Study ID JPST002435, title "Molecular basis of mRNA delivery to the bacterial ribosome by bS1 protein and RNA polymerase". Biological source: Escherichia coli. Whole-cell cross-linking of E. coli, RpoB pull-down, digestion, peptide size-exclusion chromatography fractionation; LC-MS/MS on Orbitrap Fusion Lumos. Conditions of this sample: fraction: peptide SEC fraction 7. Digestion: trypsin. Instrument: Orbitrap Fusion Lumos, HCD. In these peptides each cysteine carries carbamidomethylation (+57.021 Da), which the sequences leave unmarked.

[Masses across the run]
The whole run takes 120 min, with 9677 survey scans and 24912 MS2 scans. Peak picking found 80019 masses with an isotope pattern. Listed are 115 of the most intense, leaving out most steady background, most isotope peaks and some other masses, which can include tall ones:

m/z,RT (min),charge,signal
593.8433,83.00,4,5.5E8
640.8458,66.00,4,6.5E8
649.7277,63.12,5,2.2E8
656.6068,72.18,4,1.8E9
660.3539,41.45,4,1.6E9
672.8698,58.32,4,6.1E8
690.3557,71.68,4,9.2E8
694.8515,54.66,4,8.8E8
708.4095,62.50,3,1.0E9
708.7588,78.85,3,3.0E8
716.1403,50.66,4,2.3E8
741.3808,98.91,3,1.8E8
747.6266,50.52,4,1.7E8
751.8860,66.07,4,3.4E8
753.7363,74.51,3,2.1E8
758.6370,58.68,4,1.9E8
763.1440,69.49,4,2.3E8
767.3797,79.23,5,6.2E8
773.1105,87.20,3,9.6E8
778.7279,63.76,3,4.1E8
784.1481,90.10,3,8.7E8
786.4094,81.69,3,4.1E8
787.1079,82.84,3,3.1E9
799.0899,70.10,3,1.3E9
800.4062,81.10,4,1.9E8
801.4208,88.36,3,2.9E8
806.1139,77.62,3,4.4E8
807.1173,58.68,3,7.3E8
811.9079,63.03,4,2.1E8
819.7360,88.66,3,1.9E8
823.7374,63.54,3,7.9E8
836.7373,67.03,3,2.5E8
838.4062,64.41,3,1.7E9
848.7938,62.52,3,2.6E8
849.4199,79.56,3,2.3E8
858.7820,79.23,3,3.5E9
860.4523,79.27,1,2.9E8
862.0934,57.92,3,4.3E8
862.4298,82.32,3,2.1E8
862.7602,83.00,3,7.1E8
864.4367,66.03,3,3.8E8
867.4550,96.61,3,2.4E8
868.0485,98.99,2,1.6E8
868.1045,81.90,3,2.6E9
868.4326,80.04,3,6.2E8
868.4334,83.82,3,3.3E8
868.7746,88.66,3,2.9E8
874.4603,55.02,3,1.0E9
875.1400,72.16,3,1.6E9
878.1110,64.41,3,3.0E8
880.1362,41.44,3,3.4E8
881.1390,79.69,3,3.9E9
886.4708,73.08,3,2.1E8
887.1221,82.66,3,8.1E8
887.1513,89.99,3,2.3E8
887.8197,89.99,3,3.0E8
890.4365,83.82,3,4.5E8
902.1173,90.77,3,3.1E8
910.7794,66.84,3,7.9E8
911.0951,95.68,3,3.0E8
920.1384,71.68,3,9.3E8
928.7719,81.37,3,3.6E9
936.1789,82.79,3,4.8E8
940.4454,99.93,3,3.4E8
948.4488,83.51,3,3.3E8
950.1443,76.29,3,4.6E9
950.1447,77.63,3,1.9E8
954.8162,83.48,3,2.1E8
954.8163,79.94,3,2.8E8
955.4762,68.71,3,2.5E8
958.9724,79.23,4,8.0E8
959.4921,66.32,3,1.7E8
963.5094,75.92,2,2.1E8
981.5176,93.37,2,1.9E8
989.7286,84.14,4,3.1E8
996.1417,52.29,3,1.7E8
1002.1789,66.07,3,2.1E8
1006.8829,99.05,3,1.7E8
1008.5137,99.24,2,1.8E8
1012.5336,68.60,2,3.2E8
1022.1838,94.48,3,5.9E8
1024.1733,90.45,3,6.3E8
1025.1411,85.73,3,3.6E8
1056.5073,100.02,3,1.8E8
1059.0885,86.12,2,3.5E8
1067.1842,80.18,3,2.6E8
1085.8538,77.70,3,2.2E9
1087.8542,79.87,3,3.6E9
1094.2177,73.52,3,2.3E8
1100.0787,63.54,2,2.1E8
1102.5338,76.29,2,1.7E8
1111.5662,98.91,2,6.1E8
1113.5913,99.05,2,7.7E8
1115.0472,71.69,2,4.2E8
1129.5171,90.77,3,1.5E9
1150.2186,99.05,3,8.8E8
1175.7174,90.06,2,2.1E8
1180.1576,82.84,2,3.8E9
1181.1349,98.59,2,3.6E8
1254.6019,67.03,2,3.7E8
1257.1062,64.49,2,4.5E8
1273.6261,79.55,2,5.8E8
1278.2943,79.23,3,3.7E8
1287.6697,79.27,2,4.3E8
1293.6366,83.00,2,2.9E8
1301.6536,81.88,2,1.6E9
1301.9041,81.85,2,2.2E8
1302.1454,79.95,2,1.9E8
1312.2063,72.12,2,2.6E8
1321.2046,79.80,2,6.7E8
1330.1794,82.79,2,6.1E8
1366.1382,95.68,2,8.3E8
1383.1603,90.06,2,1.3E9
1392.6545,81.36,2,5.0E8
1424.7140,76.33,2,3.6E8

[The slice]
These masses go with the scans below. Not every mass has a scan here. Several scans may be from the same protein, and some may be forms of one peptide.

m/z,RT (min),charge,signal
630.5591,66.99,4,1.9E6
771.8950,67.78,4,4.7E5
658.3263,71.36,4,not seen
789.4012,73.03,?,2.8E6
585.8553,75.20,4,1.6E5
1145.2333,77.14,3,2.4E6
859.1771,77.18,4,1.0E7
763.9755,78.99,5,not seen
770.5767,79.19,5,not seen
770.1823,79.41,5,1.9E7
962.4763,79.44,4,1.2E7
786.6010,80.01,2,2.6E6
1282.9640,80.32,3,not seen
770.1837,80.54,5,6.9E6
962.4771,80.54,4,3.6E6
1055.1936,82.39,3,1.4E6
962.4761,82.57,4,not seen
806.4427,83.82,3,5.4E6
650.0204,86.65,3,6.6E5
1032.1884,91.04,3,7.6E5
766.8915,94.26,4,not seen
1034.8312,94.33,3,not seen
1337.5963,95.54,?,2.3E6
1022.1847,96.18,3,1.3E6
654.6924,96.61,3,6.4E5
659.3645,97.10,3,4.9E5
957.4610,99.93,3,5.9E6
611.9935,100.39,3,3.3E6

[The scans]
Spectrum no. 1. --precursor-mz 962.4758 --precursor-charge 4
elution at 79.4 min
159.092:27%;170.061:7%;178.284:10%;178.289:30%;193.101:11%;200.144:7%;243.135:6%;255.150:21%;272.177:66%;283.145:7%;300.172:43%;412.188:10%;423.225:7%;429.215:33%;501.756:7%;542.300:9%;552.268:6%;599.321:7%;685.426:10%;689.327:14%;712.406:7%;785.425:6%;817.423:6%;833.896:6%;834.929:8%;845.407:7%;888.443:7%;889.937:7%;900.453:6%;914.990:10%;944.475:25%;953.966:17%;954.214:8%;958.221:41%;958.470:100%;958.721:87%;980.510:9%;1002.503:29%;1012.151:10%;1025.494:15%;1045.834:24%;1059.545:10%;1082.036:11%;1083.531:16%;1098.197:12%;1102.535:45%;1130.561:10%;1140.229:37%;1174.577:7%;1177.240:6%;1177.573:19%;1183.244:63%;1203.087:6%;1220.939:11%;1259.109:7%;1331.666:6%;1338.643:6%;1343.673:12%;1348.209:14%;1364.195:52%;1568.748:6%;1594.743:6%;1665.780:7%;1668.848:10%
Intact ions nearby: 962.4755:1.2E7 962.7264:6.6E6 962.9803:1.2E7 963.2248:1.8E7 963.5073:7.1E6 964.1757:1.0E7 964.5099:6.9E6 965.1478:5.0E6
Possible sequences:
#1 WLELGLTDEEKQNQLE[Methyl]QLAEQYDELKHEFEK [90%]
From: DNA-directed RNA polymerase subunit beta (rpoB, P0A8V4)
Fragment ions:
958.47,p-NH3^4+ iso1
958.72,p-NH3^4+ iso2
272.18,a2
1183.24,y29^3+
1102.54,y27^3+
300.17,b2
958.22,p-NH3^4+
1140.23,y28^3+
429.22,b3
159.09,imm(W)
1045.83,y25^3+
953.97,y15^2+
1083.53,y26^3+
1025.49,y16^2+
689.33,y5
1220.94,y30^3+
1082.04,y17^2+
1012.15,y24^3+
1059.55,y8
542.30,b4
1665.78,y13
1174.58,y9
712.41,b6
599.32,b5
889.94,y14^2+
423.23,y3
817.42,y6
243.14,internal-LE
1594.74,y12
552.27,y4
1203.09,y19^2+

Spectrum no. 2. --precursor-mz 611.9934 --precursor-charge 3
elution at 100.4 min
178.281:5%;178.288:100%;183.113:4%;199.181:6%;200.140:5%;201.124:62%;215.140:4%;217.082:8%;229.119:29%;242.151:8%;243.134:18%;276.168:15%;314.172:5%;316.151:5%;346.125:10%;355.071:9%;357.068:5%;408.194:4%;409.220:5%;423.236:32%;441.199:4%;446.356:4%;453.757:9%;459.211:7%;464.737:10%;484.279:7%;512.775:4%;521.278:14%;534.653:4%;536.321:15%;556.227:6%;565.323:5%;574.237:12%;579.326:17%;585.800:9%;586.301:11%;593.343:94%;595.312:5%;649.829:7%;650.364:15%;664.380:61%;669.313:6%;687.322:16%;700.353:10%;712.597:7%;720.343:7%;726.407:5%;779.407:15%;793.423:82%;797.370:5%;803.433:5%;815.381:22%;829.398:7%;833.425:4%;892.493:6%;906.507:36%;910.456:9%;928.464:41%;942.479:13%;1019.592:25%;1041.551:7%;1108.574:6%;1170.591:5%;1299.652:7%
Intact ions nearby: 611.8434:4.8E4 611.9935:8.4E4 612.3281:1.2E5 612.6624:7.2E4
Possible sequences:
#1 DLSEELQILEAGLFSR[Methyl] [90%]
From: DNA-directed RNA polymerase subunit beta (rpoB, P0A8V4)
Fragment ions:
593.34,y5
793.42,y7
201.12,a2
664.38,y6
928.46,b8
906.51,y8
423.24,y3
229.12,b2
1019.59,y9
815.38,b7
243.13,internal-EL
687.32,b6
536.32,y4
276.17,y2
574.24,b5
346.13,internal-SEE
910.46,b8-H2O
453.76,y8^2+
217.08,internal-SE
242.15,internal-LQ
459.21,internal-LSEE
484.28,internal-ELQI
1041.55,b9
556.23,b5-H2O
669.31,b6-H2O
316.15,b3
1170.59,b10
314.17,internal-LEA
565.32,y10-H2O^2+
803.43,y14^2+
797.37,b7-H2O
215.14,internal-EL-CO

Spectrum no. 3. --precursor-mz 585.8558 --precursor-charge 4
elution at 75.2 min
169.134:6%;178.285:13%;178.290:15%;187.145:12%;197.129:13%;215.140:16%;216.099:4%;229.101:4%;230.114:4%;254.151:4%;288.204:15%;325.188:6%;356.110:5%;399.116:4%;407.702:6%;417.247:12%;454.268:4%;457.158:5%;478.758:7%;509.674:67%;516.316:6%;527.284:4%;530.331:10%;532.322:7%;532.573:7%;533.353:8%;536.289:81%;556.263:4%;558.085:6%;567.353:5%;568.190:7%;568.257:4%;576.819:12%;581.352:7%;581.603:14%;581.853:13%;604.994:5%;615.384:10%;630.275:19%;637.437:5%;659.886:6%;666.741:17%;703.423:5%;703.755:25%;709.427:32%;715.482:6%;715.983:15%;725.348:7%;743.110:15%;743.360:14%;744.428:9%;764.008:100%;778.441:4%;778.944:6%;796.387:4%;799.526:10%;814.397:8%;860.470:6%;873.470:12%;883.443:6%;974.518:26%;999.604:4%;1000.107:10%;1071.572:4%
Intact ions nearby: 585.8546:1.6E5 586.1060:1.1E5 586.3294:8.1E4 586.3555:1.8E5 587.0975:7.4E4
Possible sequences:
#1 ITQGDDLAPGVLKIVKVYLAVK [90%]
From: DNA-directed RNA polymerase subunit beta (rpoB, P0A8V4)
Fragment ions:
764.01,y14^2+
509.67,y14^3+
709.43,y20^3+
630.28,b6
666.74,y19^3+
215.14,b2
743.11,y21^3+
743.36,b7
581.60,p-NH3^4+
581.85,p-NH3^4+ iso1
197.13,b2-H2O
187.15,a2
799.53,y15^2+
533.35,y15^3+
814.40,b8
581.35,p-H2O^4+
725.35,b7-H2O
532.57,y20^4+ iso1
532.32,y20^4+
715.48,y13^2+
325.19,b3-H2O
637.44,y11^2+
999.60,y19^2+
796.39,b8-H2O
254.15,internal-PGV
230.11,internal-TQ

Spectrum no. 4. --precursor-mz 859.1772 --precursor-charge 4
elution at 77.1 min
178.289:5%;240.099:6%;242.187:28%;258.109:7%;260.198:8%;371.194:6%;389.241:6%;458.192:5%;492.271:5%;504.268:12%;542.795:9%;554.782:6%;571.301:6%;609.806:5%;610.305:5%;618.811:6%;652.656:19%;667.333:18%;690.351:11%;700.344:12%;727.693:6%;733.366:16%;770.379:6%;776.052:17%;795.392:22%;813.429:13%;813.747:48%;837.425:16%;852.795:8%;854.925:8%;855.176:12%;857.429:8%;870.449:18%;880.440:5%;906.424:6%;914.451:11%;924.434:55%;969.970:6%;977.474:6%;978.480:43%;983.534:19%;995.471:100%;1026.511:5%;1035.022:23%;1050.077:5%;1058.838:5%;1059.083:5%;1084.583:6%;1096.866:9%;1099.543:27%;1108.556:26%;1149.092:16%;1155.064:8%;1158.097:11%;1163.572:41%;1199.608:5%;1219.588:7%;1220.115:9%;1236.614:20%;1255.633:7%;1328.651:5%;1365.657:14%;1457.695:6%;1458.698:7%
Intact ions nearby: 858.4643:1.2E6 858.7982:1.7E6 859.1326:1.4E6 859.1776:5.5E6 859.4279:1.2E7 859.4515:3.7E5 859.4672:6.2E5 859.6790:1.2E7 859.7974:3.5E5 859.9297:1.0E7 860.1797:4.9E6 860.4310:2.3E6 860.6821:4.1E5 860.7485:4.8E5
Possible sequences:
#1 DRWLELGLTDEEKQNQLEQLAEQYDELK [99%]
From: DNA-directed RNA polymerase subunit beta (rpoB, P0A8V4)
Fragment ions:
995.47,y8
924.43,y7
813.75,b20^3+
978.48,b16^2+
1163.57,b19^2+
242.19,y2-H2O
1099.54,b18^2+
1108.56,y9
1035.02,b17^2+
795.39,y6
1236.61,y10
983.53,b8
652.66,b16^3+
667.33,y5
870.45,b7
776.05,b19^3+
837.43,b21^3+
733.37,b18^3+
1365.66,y11
813.43,b6
504.27,y4
855.18,p-NH3^4+ iso1
700.34,b5
914.45,b15^2+
690.35,b17^3+
542.80,b9^2+
1220.12,b20^2+
260.20,y2
857.43,b14^2+
854.93,p-NH3^4+
1155.06,b19-NH3^2+
1458.70,b12 iso1
1255.63,b21^2+
258.11,internal-EQ
1219.59,y10-NH3
618.81,y10^2+
1457.70,b12
240.10,internal-EQ-H2O
969.97,b16-NH3^2+
906.42,y7-H2O
389.24,y3
371.19,internal-QLE
554.78,y9^2+
571.30,b4
977.47,b24^3+
1084.58,b9
610.31,y10-H2O^2+ iso1
492.27,b8^2+
1199.61,b10
609.81,y10-H2O^2+
1058.84,b26^3+
880.44,b22^3+
1026.51,b17-NH3^2+
1328.65,b11

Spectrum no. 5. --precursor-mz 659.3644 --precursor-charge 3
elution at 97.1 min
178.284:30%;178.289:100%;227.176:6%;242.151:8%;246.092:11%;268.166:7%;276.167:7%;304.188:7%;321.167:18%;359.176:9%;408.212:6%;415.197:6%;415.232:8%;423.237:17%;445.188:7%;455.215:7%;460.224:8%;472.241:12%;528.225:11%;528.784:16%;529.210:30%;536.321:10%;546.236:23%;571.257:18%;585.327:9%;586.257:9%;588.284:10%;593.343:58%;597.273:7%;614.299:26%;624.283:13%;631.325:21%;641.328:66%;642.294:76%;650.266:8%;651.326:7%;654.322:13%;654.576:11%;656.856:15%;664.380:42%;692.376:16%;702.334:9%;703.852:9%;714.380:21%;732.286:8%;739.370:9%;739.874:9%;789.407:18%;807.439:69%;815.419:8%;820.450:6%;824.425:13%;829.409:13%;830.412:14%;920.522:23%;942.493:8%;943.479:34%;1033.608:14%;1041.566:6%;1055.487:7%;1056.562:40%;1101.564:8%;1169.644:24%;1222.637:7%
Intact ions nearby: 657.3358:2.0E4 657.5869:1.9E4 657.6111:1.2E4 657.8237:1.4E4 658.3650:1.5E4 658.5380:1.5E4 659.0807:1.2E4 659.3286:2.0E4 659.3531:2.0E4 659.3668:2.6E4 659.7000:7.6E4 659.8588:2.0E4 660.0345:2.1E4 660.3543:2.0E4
Relative to scan 2, this peptide measures about 142.11 Da heavier. The peaks in common include that scan's y2, y3, y4, y5 and y6.
Possible sequences:
#1 KDLSEELQILE[Methyl]AGLFSR[Methyl] [90%]
From: DNA-directed RNA polymerase subunit beta (rpoB, P0A8V4)
Fragment ions:
807.44,y7
593.34,y5
664.38,y6
1056.56,b9
943.48,b8
1169.64,b10
920.52,y8
423.24,y3
528.78,b9^2+
692.38,b12^2+
656.86,b11^2+
1033.61,y9
472.24,b8^2+
536.32,y4
702.33,b6
585.33,b10^2+
815.42,b7
242.15,internal-AGL
276.17,y2
408.21,b7^2+

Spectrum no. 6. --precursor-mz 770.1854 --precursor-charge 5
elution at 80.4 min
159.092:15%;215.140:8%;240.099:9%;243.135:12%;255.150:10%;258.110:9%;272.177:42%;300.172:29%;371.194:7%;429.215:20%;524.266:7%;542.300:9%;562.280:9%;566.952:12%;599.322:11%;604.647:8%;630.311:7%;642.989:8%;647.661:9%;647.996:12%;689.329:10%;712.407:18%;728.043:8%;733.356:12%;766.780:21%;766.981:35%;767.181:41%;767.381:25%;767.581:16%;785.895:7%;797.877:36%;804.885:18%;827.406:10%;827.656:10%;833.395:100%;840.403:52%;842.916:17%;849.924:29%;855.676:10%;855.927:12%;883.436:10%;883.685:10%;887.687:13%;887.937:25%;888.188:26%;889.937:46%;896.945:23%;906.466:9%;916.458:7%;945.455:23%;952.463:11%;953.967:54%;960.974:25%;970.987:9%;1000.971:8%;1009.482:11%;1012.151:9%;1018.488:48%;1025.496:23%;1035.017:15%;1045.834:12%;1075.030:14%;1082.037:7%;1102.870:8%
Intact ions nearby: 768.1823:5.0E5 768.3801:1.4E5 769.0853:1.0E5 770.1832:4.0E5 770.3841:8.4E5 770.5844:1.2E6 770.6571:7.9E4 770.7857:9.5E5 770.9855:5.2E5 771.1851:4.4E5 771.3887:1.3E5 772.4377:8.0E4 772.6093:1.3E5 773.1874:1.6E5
Possible sequences:
#1 WLELGLTDEE[Methyl]KQNQLEQLAEQYDELKHEFEK [35%]
#2 WLELGLTDE[Methyl]EKQNQLEQLAEQYDELKHEFEK [35%]
#3 WLELGLTD[Methyl]EEKQNQLEQLAEQYDELKHEFEK [15%]
#4 other [15%]
These differ only in where the modification sits.
From: DNA-directed RNA polymerase subunit beta (rpoB, P0A8V4), if the peptide is right
Fragment ions for the leading candidate:
833.40,y13^2+
953.97,y15^2+
840.40,y20^3+
1018.49,y16^2+
889.94,y14^2+
272.18,a2
767.18,p-NH3^5+ iso2
797.88,y12^2+
766.98,p-NH3^5+ iso1
849.92,b14^2+
300.17,b2
767.38,p-NH3^5+ iso3
945.46,y15-NH3^2+
766.78,p-NH3^5+
429.22,b3
712.41,b6
1035.02,b17^2+
159.09,imm(W)
1075.03,y17^2+
243.14,internal-LE
1045.83,y25^3+
733.36,y11^2+
599.32,b5
1009.48,y16-H2O^2+
689.33,y5
240.10,internal-EQ-H2O
970.99,b16^2+
1012.15,y24^3+
906.47,b15^2+
542.30,b4
258.11,internal-EQ
215.14,internal-LT
785.90,b13^2+
371.19,internal-QLE

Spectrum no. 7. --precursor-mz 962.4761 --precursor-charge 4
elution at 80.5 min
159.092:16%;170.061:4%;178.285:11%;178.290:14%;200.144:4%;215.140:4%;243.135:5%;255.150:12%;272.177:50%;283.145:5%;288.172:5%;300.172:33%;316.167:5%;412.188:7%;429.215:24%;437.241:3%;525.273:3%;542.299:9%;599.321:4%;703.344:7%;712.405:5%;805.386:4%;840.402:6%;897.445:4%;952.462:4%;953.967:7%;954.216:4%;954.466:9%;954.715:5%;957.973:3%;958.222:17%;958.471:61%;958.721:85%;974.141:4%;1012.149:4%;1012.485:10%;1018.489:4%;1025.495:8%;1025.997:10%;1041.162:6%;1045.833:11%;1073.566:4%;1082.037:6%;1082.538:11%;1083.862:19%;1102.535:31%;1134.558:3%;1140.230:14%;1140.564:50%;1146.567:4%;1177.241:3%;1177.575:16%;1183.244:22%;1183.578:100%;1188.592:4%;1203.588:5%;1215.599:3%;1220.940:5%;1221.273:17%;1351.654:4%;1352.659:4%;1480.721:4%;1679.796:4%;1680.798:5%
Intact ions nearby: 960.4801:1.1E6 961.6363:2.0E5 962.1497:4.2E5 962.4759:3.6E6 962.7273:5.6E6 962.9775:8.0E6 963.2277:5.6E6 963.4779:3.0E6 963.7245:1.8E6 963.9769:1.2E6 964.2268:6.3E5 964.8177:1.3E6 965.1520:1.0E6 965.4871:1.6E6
Same precursor as scan 1. A modification may sit on another residue here, which would move the fragments between the two sites. Shared peaks include scan 1's y16^2+, y17^2+, y24^3+, y25^3+, y27^3+, y28^3+, y29^3+ and y30^3+.
Possible sequences:
#1 WLELGLTDEEKQNQLEQLAEQYDELKHEFE[Methyl]K [80%]
#2 WLELGLTDEEKQNQLEQLAEQYDELKHE[Methyl]FEK [5%]
#3 other [15%]
These differ only in where the modification sits.
From: DNA-directed RNA polymerase subunit beta (rpoB, P0A8V4)
Fragment ions for the leading candidate:
958.72,p-NH3^4+ iso2
958.47,p-NH3^4+ iso1
272.18,a2
1140.56,y28^3+ iso1
300.17,b2
1102.54,y27^3+
429.22,b3
1183.24,y29^3+
958.22,p-NH3^4+
1221.27,y30^3+ iso1
159.09,imm(W)
1140.23,y28^3+
1045.83,y25^3+
1082.54,y17^2+ iso1
1012.49,y24^3+ iso1
1026.00,y16^2+ iso1
542.30,b4
1025.50,y16^2+
703.34,y5
1082.04,y17^2+
840.40,y13^2+
1680.80,y13 iso1
1220.94,y30^3+
712.41,b6
1012.15,y24^3+
599.32,b5
1352.66,y10 iso1
1073.57,y8
952.46,y15-NH3^2+
1351.65,y10
1679.80,y13
1188.59,y9
957.97,p-H2O^4+
437.24,y3

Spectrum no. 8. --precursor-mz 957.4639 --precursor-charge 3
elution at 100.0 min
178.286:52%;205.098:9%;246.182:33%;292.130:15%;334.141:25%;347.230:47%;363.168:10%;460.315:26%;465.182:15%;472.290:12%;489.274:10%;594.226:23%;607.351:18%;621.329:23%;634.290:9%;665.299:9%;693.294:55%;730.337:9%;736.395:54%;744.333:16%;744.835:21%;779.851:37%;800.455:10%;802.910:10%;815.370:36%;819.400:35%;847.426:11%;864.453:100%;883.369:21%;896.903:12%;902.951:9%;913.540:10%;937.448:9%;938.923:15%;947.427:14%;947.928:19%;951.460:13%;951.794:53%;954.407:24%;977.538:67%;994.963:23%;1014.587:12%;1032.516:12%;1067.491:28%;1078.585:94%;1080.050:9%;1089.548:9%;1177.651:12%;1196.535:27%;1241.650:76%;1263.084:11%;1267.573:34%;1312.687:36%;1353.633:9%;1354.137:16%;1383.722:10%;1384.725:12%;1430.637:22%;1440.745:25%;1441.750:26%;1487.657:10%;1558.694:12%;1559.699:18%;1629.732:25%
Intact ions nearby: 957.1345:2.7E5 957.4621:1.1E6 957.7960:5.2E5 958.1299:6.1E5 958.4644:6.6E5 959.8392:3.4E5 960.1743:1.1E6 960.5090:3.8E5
Possible sequences:
#1 FGEMEVW[Trp->Kynurenin]ALEAYGAAYTLQEM[Oxidation]LTVK [90%]
From: DNA-directed RNA polymerase subunit beta (rpoB, P0A8V4)
Fragment ions:
864.45,y7
1078.59,y9
1241.65,y10
977.54,y8
693.29,b6
736.40,y6
951.79,p-NH3^3+
347.23,y3
1312.69,y11
1267.57,b11
246.18,y2
1067.49,b9
1196.54,b10
460.32,y4
1441.75,y13 iso1
334.14,b3
1629.73,b15
1440.75,y13
954.41,b8
594.23,b5
621.33,y10^2+
1430.64,b12
883.37,b7
1559.70,b14 iso1
607.35,y5
1354.14,y24-NH3^2+ iso1
292.13,internal-AYG
465.18,b4
951.46,p-H2O^3+
1014.59,y9-CH4SO
1177.65,y10-CH4SO
1384.73,y12 iso1
1558.69,b14
847.43,y7-NH3
800.46,y7-CH4SO
363.17,internal-AYGA
913.54,y8-CH4SO
1383.72,y12
1487.66,b13
489.27,y8^2+
665.30,a6
205.10,b2
1353.63,y24-NH3^2+
1089.55,y19^2+

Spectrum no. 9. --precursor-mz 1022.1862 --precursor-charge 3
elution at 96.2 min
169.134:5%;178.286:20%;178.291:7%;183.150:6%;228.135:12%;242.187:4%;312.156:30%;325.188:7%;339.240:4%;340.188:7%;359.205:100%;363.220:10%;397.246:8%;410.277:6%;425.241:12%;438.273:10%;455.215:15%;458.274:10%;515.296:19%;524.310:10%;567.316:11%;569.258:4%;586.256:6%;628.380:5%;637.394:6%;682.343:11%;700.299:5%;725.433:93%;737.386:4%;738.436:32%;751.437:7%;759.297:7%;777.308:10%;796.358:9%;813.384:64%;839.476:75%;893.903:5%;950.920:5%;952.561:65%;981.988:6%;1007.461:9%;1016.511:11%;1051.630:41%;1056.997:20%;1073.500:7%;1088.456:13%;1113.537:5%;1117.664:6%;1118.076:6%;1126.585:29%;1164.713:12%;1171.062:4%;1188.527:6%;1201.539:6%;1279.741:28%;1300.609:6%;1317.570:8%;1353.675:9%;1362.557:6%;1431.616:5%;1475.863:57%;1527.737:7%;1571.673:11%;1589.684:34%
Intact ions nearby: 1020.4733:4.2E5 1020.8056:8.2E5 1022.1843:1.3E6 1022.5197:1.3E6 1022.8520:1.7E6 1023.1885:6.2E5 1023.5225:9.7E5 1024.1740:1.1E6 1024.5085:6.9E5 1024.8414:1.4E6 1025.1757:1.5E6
Possible sequences:
#1 INPIEDMPYDENGTPVDIVLNPLGVPSR [99%]
From: DNA-directed RNA polymerase subunit beta (rpoB, P0A8V4)
Fragment ions:
359.21,y3
725.43,y7
839.48,y8
952.56,y9
813.38,b7
1475.86,y14
1051.63,y10
1589.68,b14
738.44,y14^2+
312.16,internal-PVD
1126.59,y21^2+
1279.74,y12
515.30,y5
455.22,internal-PIED
425.24,internal-PVDI
1164.71,y11
228.14,b2
682.34,b6
1571.67,b14-H2O
1016.51,p-NH3^3+
567.32,b5
438.27,b4
524.31,internal-PVDIV
363.22,y7^2+
458.27,y4
796.36,b7-NH3
1317.57,b11
1073.50,b9
340.19,internal-PIE
325.19,b3
637.39,internal-PVDIVL
410.28,a4
1118.08,y21-NH3^2+
586.26,internal-PIEDM
1188.53,b10
1431.62,b12
628.38,y6

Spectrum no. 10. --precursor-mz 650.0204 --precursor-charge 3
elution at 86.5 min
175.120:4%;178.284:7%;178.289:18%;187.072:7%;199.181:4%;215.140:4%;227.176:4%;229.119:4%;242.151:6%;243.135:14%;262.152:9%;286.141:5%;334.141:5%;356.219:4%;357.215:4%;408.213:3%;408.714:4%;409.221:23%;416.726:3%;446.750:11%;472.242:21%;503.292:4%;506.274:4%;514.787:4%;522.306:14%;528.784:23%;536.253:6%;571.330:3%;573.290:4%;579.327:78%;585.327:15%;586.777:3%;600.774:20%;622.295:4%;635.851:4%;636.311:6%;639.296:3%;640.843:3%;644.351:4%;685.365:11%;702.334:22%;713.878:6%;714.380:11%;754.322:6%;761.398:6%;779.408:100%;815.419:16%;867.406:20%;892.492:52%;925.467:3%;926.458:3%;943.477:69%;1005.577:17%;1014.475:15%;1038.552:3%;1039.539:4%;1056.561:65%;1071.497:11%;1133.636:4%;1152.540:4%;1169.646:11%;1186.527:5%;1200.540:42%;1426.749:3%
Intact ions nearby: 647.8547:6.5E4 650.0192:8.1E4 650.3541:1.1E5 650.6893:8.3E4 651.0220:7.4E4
Compared with scan 5, the neutral mass is about 28.03 Da lighter. Recurring here: scan 5's b7, b7^2+, b8, b8^2+, b9, b9^2+, b10 and b10^2+. Moved by the same mass: that scan's y7 to 779.41, y8 to 892.49, y9 to 1005.58.
Possible sequences:
#1 KDLSEELQILEAGLFSR [99%]
From: DNA-directed RNA polymerase subunit beta (rpoB, P0A8V4)
Fragment ions:
779.41,y7
579.33,y5
943.48,b8
1056.56,b9
892.49,y8
528.78,b9^2+
409.22,y3
702.33,b6
472.24,b8^2+
1005.58,y9
815.42,b7
585.33,b10^2+
243.14,internal-EL
522.31,y4
1169.65,b10
714.38,b13^2+ iso1
446.75,y8^2+
685.37,b12^2+
262.15,y2
713.88,b13^2+
242.15,internal-LQ
761.40,y7-H2O
573.29,b5
1039.54,b9-NH3
356.22,internal-ILE
199.18,internal-IL-CO
229.12,internal-DL
503.29,y9^2+
644.35,p-NH3^3+
215.14,internal-EL-CO
357.22,b3
227.18,internal-IL
1133.64,y10
175.12,y1
408.21,b7^2+
925.47,b8-H2O
1038.55,b9-H2O
1426.75,b13
926.46,b8-NH3
640.84,b11-H2O^2+

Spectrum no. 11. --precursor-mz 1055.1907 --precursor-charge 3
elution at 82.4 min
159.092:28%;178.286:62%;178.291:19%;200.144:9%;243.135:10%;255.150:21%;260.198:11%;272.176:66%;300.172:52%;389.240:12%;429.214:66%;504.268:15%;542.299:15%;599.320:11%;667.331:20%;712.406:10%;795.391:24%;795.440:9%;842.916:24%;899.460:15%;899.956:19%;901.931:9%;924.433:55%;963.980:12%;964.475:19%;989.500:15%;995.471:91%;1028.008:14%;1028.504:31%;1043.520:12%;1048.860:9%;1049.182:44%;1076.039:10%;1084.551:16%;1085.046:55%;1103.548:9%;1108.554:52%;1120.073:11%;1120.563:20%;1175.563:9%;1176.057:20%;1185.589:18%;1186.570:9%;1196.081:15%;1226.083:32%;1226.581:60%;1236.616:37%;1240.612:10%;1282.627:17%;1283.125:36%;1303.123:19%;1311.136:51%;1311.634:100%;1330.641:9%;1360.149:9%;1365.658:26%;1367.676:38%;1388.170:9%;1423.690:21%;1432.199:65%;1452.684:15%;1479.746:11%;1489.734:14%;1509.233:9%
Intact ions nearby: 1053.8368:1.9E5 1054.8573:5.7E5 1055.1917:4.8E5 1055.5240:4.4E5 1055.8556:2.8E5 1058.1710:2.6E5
Possible sequences:
#1 WLELGLTDEEKQNQLEQLAEQYDELK as its M+1 isotope [90%]
From: DNA-directed RNA polymerase subunit beta (rpoB, P0A8V4)
Fragment ions:
1311.63,y22^2+ iso1
995.47,y8
429.21,b3
272.18,a2
1432.20,y24^2+
1226.58,y20^2+ iso1
1085.05,b18^2+ iso1
924.43,y7
300.17,b2
1108.55,y9
1311.14,y22^2+
1049.18,p-NH3^3+
1367.68,y23^2+
1236.62,y10
1283.13,y21^2+ iso1
1226.08,y20^2+
1028.50,b17^2+ iso1
159.09,imm(W)
1365.66,y11
842.92,b14^2+
795.39,y6
1423.69,y24-NH3^2+
667.33,y5
1176.06,y19^2+ iso1
899.96,b15^2+ iso1
964.48,b16^2+ iso1
1282.63,y21^2+
1084.55,b18^2+
542.30,b4
899.46,b15^2+
504.27,y4
1028.01,b17^2+
963.98,b16^2+
389.24,y3
1479.75,y25-H2O^2+
260.20,y2
1120.07,b19^2+
599.32,b5
243.14,internal-LE
712.41,b6
1076.04,b18-NH3^2+
1048.86,p-H2O^3+
1175.56,y19^2+
795.44,b7-H2O
1186.57,b10

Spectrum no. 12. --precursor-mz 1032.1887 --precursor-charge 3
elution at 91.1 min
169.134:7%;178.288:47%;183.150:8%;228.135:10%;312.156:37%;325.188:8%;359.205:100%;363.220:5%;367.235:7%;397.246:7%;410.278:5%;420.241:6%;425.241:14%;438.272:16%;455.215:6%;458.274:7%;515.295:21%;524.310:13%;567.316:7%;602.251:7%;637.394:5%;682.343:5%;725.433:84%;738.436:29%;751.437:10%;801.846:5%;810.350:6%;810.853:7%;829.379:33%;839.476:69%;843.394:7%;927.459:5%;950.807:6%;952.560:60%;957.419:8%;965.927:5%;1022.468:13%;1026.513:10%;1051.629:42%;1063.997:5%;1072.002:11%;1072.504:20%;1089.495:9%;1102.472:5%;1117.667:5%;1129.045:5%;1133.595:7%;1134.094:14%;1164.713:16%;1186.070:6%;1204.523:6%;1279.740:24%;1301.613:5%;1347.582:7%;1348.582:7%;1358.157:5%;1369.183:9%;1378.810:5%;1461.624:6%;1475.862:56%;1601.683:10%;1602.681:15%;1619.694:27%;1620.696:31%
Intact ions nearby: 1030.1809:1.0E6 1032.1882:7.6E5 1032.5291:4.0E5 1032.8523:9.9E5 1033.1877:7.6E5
Against scan 9, this peptide measures about 30.01 Da heavier. Shared peaks include scan 9's y7^2+, y8, y9, y10, y11, y12, y14 and y14^2+. Moved by the same mass: scan 9's b11 to 1347.58, b12 to 1461.62, b14 to 1619.69.
Possible sequences:
#1 INPIEDM[Oxidation]PYDE[Methyl]NGTPVDIVLNPLGVPSR [85%]
#2 other [15%]
From: DNA-directed RNA polymerase subunit beta (rpoB, P0A8V4)
Fragment ions:
359.21,y3
725.43,y7
839.48,y8
952.56,y9
1475.86,y14
1051.63,y10
312.16,internal-PVD
829.38,b7
1620.70,b14 iso1
738.44,y14^2+
1619.69,b14
1279.74,y12
515.30,y5
1164.71,y11
438.27,b4
1602.68,b14-NH3
1134.09,y21^2+ iso1
425.24,internal-PVDI
524.31,internal-PVDIV
1026.51,p-NH3^3+
1601.68,b14-H2O
228.14,b2
1089.50,b9
325.19,b3
1348.58,b11 iso1
567.32,b5
458.27,y4
367.24,internal-PLGV
1347.58,b11
1133.60,y21^2+
602.25,internal-PIEDM[Oxidation]
455.22,internal-PIED
420.24,y8^2+
1204.52,b10
1461.62,b12
682.34,b6
363.22,y7^2+
410.28,a4
1378.81,y13
637.39,internal-PVDIVL

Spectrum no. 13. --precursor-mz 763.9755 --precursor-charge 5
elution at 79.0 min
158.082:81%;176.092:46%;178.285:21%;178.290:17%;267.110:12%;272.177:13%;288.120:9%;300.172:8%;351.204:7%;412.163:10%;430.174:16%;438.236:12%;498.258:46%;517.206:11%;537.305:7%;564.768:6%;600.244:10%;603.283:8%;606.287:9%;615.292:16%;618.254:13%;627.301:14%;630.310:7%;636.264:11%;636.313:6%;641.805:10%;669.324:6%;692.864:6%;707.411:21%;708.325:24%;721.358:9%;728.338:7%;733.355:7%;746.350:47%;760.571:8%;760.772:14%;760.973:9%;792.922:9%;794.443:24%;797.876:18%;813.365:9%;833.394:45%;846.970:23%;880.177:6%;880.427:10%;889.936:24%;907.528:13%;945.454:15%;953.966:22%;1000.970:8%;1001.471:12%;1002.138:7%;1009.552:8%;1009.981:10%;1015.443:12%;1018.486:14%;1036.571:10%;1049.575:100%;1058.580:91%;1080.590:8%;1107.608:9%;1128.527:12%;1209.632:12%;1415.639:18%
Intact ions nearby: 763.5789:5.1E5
Possible sequences: unknown

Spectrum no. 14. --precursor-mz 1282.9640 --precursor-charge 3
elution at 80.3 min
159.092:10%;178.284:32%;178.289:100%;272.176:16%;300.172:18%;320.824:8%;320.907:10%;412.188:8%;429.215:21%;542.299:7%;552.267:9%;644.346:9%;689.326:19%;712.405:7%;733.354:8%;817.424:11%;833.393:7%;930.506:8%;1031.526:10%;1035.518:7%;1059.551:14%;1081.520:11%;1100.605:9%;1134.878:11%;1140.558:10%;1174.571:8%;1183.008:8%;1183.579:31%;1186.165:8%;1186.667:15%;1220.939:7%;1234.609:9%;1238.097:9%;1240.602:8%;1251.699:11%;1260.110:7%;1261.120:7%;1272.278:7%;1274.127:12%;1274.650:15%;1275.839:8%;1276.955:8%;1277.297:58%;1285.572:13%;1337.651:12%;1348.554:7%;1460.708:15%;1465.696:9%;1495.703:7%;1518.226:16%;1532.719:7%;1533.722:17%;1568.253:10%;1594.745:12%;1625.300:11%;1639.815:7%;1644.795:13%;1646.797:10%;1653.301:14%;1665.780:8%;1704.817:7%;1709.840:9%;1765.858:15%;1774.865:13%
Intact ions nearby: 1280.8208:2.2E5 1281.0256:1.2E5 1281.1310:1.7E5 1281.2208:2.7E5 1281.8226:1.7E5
Possible sequences: no confident match

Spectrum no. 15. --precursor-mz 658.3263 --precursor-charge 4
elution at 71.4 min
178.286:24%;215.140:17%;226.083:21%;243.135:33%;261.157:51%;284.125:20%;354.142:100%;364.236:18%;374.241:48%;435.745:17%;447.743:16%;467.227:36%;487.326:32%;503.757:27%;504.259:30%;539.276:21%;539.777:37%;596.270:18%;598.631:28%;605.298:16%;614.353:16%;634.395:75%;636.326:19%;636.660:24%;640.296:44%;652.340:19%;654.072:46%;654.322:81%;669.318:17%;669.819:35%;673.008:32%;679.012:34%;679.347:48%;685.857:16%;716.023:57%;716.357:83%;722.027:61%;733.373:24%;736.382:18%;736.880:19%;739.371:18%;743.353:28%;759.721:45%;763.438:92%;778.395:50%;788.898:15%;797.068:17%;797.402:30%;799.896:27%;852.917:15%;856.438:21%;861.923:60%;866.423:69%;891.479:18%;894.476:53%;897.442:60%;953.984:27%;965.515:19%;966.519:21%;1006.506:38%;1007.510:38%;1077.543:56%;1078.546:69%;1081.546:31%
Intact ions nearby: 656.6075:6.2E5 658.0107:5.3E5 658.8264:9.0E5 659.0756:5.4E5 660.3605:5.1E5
Possible sequences:
#1 [Gln->pyro-Glu]-QNQLEQLAEQYDELKHEFEKK [90%]
From: DNA-directed RNA polymerase subunit beta (rpoB, P0A8V4)
Fragment ions:
354.14,b3
654.32,p-NH3^4+ iso1
722.03,y17^3+
897.44,y14^2+
861.92,y13^2+
679.35,y16^3+ iso1
654.07,p-NH3^4+
759.72,y18^3+
467.23,b4
679.01,y16^3+
797.40,y12^2+
598.63,y14^3+
953.98,y15^2+
733.37,y11^2+
636.66,y15^3+ iso1
226.08,b2
636.33,y15^3+
596.27,b5
852.92,y13-H2O^2+
Probable co-eluting peptide: IIHPMGEIDAMEFLINK/3 at m/z 657.68, with y2 261.16, b3 364.24, y3 374.24, y4 487.33, y5 634.40, y6 763.44, b7 778.40, b8 891.48, y7 894.48, y8 965.52, b9 1006.51, b10 1077.54

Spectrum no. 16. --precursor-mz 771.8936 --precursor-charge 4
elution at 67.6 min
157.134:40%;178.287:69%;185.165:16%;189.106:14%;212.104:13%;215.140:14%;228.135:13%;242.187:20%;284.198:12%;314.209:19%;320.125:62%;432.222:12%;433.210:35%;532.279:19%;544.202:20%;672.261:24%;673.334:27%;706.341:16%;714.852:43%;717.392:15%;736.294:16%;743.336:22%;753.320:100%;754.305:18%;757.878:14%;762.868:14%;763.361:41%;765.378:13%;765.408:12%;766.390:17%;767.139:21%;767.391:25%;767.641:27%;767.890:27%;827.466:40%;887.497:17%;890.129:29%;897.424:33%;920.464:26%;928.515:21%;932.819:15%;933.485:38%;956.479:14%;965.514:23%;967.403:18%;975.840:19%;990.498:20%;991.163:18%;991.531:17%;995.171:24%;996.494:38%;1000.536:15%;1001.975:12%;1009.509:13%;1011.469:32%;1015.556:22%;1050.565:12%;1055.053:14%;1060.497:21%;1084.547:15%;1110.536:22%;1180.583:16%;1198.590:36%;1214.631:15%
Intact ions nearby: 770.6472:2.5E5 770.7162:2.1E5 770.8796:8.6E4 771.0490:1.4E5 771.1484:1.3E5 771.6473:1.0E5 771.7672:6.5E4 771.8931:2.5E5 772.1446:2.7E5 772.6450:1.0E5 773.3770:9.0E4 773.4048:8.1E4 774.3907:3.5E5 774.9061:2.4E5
Possible sequences: unassigned

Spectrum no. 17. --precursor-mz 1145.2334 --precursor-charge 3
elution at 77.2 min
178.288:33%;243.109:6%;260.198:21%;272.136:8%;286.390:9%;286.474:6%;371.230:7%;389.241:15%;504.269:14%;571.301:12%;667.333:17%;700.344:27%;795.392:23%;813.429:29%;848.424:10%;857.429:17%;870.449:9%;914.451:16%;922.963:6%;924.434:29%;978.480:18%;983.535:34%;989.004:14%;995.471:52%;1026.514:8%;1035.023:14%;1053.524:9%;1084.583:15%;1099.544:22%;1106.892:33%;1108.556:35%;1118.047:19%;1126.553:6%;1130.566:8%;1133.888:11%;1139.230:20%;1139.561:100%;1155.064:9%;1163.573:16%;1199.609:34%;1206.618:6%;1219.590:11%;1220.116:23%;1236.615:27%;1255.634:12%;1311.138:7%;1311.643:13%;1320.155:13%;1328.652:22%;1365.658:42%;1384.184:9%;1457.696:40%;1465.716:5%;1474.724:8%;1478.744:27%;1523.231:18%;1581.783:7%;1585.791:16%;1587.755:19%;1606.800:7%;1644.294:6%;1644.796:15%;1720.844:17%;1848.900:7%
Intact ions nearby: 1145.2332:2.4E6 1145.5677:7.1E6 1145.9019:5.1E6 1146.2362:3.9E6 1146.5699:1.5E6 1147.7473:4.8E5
The same neutral mass as scan 4, at another charge and at about the same time. The peaks in common include that scan's y4, y5, y6, y7, y8, y9, y10 and y11.
Possible sequences:
#1 DRWLELGLTDEEKQNQLEQLAEQYDELK [99%]
From: DNA-directed RNA polymerase subunit beta (rpoB, P0A8V4)
Fragment ions:
1139.56,p-NH3^3+
995.47,y8
1365.66,y11
1457.70,b12
1108.56,y9
983.54,b8
1199.61,b10
1106.89,y27^3+
924.43,y7
813.43,b6
1236.62,y10
700.34,b5
1478.74,y12
1220.12,b20^2+
795.39,y6
1328.65,b11
1099.54,b18^2+
260.20,y2
1139.23,p-H2O^3+
1118.05,y18^2+
1587.76,b26^2+
1523.23,b25^2+
978.48,b16^2+
857.43,b14^2+
1720.84,y14
667.33,y5
1163.57,b19^2+
1585.79,b13
914.45,b15^2+
1084.58,b9
1644.80,b27^2+ iso1
389.24,y3
1035.02,b17^2+
989.00,y16^2+
504.27,y4
1320.16,b22^2+
1311.64,y22^2+ iso1
1255.63,b21^2+
571.30,b4
1219.59,y10-NH3
848.42,b14-H2O^2+
870.45,b7
1155.06,b19-NH3^2+
1384.18,b23^2+
1053.52,y17^2+
272.14,b2
1026.51,b17-NH3^2+
371.23,y3-H2O
1606.80,y13
1848.90,y15
1311.14,y22^2+
1581.78,y26^2+
243.11,internal-QN
1644.29,b27^2+
1465.72,b24^2+

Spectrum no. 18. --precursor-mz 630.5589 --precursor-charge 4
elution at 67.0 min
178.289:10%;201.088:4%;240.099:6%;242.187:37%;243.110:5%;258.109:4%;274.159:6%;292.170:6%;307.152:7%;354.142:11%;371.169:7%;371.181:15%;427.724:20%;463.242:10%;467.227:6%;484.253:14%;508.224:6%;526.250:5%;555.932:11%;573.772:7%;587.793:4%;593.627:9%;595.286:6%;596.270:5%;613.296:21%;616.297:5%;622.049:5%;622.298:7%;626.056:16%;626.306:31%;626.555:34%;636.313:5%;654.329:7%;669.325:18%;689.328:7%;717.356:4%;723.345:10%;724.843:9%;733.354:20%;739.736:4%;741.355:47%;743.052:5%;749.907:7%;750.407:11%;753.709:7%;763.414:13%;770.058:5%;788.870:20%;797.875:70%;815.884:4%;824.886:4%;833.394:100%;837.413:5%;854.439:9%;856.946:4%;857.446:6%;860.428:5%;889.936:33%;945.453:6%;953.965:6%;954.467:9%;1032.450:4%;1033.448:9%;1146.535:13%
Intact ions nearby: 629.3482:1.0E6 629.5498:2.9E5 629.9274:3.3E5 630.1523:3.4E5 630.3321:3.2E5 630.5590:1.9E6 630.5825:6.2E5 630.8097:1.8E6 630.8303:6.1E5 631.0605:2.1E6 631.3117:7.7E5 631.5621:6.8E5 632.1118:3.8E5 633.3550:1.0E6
Relative to scan 1, this peptide measures about 1327.67 Da lighter. Recurring here: that scan's y5, y14^2+ and y15^2+.
Possible sequences:
#1 QNQLEQLAEQYDELKHEFEK [99%]
From: DNA-directed RNA polymerase subunit beta (rpoB, P0A8V4)
Fragment ions:
833.39,y13^2+
797.88,y12^2+
741.36,b6
242.19,internal-LK
626.56,p-NH3^4+ iso1
889.94,y14^2+
626.31,p-NH3^4+
613.30,b5
733.35,y11^2+
788.87,y12-H2O^2+
669.33,y10^2+
626.06,p-H2O^4+
484.25,b4
354.14,b3-NH3
555.93,y13^3+
723.35,b6-H2O
954.47,y15^2+ iso1
724.84,y11-NH3^2+
854.44,b7
593.63,y14^3+
371.17,b3
689.33,y5
467.23,b4-NH3
945.45,y15-NH3^2+
953.97,y15^2+
595.29,b5-H2O
240.10,internal-EQ-H2O
596.27,b5-NH3
636.31,y15^3+
243.11,b2
837.41,b7-NH3
824.89,y13-NH3^2+
258.11,internal-EQ
587.79,y9^2+
201.09,internal-AE

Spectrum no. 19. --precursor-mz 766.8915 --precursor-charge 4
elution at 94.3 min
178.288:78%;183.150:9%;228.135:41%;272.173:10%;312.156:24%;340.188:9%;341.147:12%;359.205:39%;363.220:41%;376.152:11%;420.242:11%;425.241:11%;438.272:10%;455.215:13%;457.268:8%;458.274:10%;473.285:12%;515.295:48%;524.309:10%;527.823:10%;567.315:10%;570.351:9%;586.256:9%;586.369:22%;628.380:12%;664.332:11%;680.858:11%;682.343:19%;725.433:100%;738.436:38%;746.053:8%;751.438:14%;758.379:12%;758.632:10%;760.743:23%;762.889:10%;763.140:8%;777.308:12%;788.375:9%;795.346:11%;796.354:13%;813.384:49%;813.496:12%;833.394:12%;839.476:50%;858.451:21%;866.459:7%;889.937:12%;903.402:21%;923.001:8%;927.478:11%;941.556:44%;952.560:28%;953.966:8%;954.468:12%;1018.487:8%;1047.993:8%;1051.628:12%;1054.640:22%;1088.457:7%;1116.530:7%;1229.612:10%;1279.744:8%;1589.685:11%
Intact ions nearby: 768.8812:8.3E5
The same neutral mass as scan 9, in a different charge state, but 2 min earlier. Recurring here: scan 9's y6, y7, y7^2+, y8, y9, y10, y12 and y14^2+.
Possible sequences:
#1 INPIEDMPYDENGTPVDIVLNPLGVPSR [99%]
From: DNA-directed RNA polymerase subunit beta (rpoB, P0A8V4)
Fragment ions:
725.43,y7
839.48,y8
813.38,b7
515.30,y5
228.14,b2
363.22,y7^2+
359.21,y3
738.44,y14^2+
952.56,y9
312.16,internal-PVD
682.34,b6
455.22,internal-PIED
796.35,b7-NH3
1051.63,y10
628.38,y6
420.24,y8^2+
1589.69,b14
425.24,internal-PVDI
664.33,b6-H2O
376.15,internal-PYD
438.27,b4
567.32,b5
458.27,y4
524.31,internal-PVDIV
340.19,internal-PIE
586.26,internal-PIEDM
1279.74,y12
Probable co-eluting peptide: LTEILSETCSIIGANILNIAR/3 at m/z 767.76, with b4 457.27, y4 473.29, b5 570.35, y5 586.37, y7 813.50, y9 941.56, y10 1054.64

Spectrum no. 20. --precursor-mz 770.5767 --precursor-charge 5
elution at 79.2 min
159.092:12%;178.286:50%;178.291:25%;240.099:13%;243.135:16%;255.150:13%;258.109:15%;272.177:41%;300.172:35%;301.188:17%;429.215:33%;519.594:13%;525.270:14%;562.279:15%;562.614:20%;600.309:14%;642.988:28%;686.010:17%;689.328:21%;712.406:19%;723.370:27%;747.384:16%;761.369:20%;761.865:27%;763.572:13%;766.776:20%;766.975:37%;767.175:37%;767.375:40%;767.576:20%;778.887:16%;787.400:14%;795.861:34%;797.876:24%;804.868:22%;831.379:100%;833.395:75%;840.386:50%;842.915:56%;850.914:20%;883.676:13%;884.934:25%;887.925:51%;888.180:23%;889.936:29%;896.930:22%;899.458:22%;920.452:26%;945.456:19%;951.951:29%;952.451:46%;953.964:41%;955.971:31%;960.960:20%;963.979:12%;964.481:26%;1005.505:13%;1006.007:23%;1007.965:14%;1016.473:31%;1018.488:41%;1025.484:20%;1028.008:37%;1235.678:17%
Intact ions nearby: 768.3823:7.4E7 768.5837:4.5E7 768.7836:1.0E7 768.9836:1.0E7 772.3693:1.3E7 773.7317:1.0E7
Possible sequences: no confident match

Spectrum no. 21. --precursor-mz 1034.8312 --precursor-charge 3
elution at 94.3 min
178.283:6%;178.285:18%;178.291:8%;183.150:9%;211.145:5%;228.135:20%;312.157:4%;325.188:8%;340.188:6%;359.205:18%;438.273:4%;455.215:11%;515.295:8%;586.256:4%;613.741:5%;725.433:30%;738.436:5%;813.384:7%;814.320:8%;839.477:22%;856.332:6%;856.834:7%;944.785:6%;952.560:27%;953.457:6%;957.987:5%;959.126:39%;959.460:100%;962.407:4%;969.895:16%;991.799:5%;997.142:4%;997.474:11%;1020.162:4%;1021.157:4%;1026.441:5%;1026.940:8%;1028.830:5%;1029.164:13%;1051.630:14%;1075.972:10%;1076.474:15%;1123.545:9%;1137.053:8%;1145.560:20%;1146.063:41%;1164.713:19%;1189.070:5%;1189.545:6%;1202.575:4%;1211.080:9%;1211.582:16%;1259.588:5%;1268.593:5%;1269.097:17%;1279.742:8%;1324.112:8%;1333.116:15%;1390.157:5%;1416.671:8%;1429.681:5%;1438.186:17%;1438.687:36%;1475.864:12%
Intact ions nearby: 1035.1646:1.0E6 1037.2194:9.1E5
Relative to scan 19, the neutral mass is about 37.93 Da heavier. The peaks in common include scan 19's y3, y5, y7, y8, y9, y10, y12 and y14^2+.
Possible sequences:
#1 INPIEDMPYDENGTPVDIVLNPLGVPSR, carrying a calcium ion in place of two protons (+37.947 Da) at an undetermined site [90%]
From: DNA-directed RNA polymerase subunit beta (rpoB, P0A8V4)
Fragment ions:
959.46,y26^3+ iso1
1146.06,y21^2+ iso1
959.13,y26^3+
1438.69,y26^2+ iso1
725.43,y7
952.56,y9
839.48,y8
1145.56,y21^2+
228.14,b2
1164.71,y11
359.21,y3
1438.19,y26^2+
1211.58,y22^2+ iso1
1333.12,y24^2+
1051.63,y10
1029.16,p-NH3^3+
1475.86,y14
455.22,internal-PIED
997.47,y27^3+ iso1
1211.08,y22^2+
183.15,internal-PI-CO
1279.74,y12
515.30,y5
325.19,b3
1324.11,y24-H2O^2+
1137.05,y21-NH3^2+
813.38,b7
340.19,internal-PIE
1429.68,y26-NH3^2+
957.99,y18^2+
738.44,y14^2+
1028.83,p-H2O^3+
211.15,internal-PI
1259.59,y23-H2O^2+
1268.59,y23^2+
997.14,y27^3+
438.27,b4
586.26,internal-PIEDM
1202.58,y22-NH3^2+
312.16,internal-PVD

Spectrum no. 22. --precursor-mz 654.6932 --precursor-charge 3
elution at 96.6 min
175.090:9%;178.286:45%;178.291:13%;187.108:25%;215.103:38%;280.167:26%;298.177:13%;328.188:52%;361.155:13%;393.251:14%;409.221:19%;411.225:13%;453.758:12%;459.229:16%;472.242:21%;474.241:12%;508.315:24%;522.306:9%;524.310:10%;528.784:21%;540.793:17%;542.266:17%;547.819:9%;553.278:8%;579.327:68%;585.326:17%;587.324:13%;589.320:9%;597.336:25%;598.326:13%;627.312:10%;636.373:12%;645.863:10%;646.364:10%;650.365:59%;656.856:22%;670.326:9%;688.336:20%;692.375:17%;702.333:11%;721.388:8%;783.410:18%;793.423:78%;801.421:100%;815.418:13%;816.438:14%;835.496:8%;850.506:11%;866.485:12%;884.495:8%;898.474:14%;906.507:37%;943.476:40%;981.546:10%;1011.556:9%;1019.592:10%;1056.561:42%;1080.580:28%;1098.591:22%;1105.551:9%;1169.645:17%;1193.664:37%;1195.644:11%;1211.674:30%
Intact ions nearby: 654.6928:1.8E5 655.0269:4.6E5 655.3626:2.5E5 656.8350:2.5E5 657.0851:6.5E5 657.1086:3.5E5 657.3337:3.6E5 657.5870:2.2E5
Against scan 5, this peptide measures about 14.01 Da lighter. Recurring here: scan 5's b8, b8^2+, b9, b9^2+, b10, b10^2+, b11^2+ and b12^2+. Shifted by that mass: scan 5's y3 to 409.22, y4 to 522.31, y5 to 579.33, y6 to 650.37, y7 to 793.42.
Possible sequences:
#1 KDLSEELQILE[Methyl]AGLFSR [90%]
From: DNA-directed RNA polymerase subunit beta (rpoB, P0A8V4)
Fragment ions:
793.42,y7
579.33,y5
650.37,y6
328.19,internal-LE[Methyl]A
1056.56,b9
943.48,b8
906.51,y8
656.86,b11^2+
528.78,b9^2+
472.24,b8^2+
409.22,y3
585.33,b10^2+
1169.65,b10
692.38,b12^2+
815.42,b7
453.76,y8^2+
702.33,b6
1019.59,y9
522.31,y4

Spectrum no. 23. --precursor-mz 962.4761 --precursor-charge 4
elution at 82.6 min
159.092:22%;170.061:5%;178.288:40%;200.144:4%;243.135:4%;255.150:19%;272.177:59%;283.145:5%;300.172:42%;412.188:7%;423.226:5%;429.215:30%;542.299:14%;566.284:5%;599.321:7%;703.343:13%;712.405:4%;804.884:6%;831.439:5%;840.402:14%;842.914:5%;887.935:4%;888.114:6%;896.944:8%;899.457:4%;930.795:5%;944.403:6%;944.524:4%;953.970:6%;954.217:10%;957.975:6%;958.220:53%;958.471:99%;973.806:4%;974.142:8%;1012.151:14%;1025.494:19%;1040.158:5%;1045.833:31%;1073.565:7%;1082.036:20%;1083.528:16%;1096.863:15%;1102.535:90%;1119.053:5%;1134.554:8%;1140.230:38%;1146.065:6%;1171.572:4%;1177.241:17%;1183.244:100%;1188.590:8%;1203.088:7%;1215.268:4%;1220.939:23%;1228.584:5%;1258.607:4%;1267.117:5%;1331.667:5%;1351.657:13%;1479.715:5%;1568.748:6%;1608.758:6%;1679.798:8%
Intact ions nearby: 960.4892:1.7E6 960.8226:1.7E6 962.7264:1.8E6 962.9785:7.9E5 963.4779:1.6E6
The same precursor as scan 1, but 3 min later. A modification may sit on another residue here, which would move the fragments between the two sites. Shared peaks include that scan's y19^2+, y24^3+, y25^3+, y26^3+, y27^3+, y28^3+, y29^3+ and y30^3+.
Possible sequences:
#1 WLELGLTDEEKQNQLEQLAEQYDELKHE[Methyl]FEK [85%]
#2 other [15%]
From: DNA-directed RNA polymerase subunit beta (rpoB, P0A8V4)
Fragment ions:
1183.24,y29^3+
958.47,p-NH3^4+ iso1
1102.54,y27^3+
272.18,a2
958.22,p-NH3^4+
300.17,b2
1140.23,y28^3+
1045.83,y25^3+
429.22,b3
1220.94,y30^3+
159.09,imm(W)
1082.04,y17^2+
1025.49,y16^2+
1083.53,y26^3+
840.40,y13^2+
1012.15,y24^3+
542.30,b4
1351.66,y10
703.34,y5
896.94,y14^2+
1188.59,y9
1679.80,y13
974.14,y23^3+ iso1
599.32,b5
1203.09,y19^2+
1073.57,y8
804.88,y12^2+
957.98,p-H2O^4+
1608.76,y12
1146.07,y18^2+
842.91,b14^2+
831.44,y6
1479.72,y11
930.80,y22^3+
423.23,y3
566.28,y4
1267.12,y20^2+
887.94,y14-H2O^2+
243.14,internal-LE
1171.57,y9-NH3
712.41,b6
1258.61,y20-NH3^2+
973.81,y23^3+
944.52,y7
899.46,b15^2+

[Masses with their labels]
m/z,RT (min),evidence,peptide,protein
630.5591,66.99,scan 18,QNQLEQLAEQYDELKHEFEK,rpoB
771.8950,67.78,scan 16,unknown,-
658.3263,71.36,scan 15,[Gln->pyro-Glu]-QNQLEQLAEQYDELKHEFEKK,rpoB
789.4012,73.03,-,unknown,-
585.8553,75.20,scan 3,ITQGDDLAPGVLKIVKVYLAVK,rpoB
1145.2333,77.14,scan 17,DRWLELGLTDEEKQNQLEQLAEQYDELK,rpoB
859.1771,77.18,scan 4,DRWLELGLTDEEKQNQLEQLAEQYDELK,rpoB
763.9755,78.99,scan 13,unknown,-
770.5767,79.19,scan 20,unknown,-
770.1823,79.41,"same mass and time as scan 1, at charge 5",WLELGLTDEEKQNQLE[Methyl]QLAEQYDELKHEFEK,rpoB
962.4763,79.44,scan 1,WLELGLTDEEKQNQLE[Methyl]QLAEQYDELKHEFEK,rpoB
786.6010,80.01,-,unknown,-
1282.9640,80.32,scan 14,unknown,-
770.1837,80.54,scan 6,WLELGLTDEE[Methyl]KQNQLEQLAEQYDELKHEFEK (only a guess),"rpoB, if the peptide is right"
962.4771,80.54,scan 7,WLELGLTDEEKQNQLEQLAEQYDELKHEFE[Methyl]K (site uncertain),rpoB
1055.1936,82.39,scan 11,WLELGLTDEEKQNQLEQLAEQYDELK as its M+1 isotope,rpoB
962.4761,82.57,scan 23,WLELGLTDEEKQNQLEQLAEQYDELKHE[Methyl]FEK,rpoB
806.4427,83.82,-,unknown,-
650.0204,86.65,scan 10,KDLSEELQILEAGLFSR,rpoB
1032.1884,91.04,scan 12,INPIEDM[Oxidation]PYDE[Methyl]NGTPVDIVLNPLGVPSR,rpoB
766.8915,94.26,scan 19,INPIEDMPYDENGTPVDIVLNPLGVPSR,rpoB
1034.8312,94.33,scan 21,INPIEDMPYDENGTPVDIVLNPLGVPSR with a calcium ion in place of two protons (+37.947 Da) (unlocalised),rpoB
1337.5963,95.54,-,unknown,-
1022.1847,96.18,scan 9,INPIEDMPYDENGTPVDIVLNPLGVPSR,rpoB
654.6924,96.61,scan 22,KDLSEELQILE[Methyl]AGLFSR,rpoB
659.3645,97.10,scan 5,KDLSEELQILE[Methyl]AGLFSR[Methyl],rpoB
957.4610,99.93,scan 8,FGEMEVW[Trp->Kynurenin]ALEAYGAAYTLQEM[Oxidation]LTVK,rpoB
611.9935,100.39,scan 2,DLSEELQILEAGLFSR[Methyl],rpoB

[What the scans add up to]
- Scans 1, 2, 3, 4, 5, 7, 8, 9, 10, 11, 12, 15, 17, 18, 19, 21, 22 and 23: 10 peptides of DNA-directed RNA polymerase subunit beta (rpoB, P0A8V4). These scans cover residues 958-974, 995-1028, 1036-1057, 1079-1106 and 1270-1294 of its 1342 residues. Scan 6 may belong here too.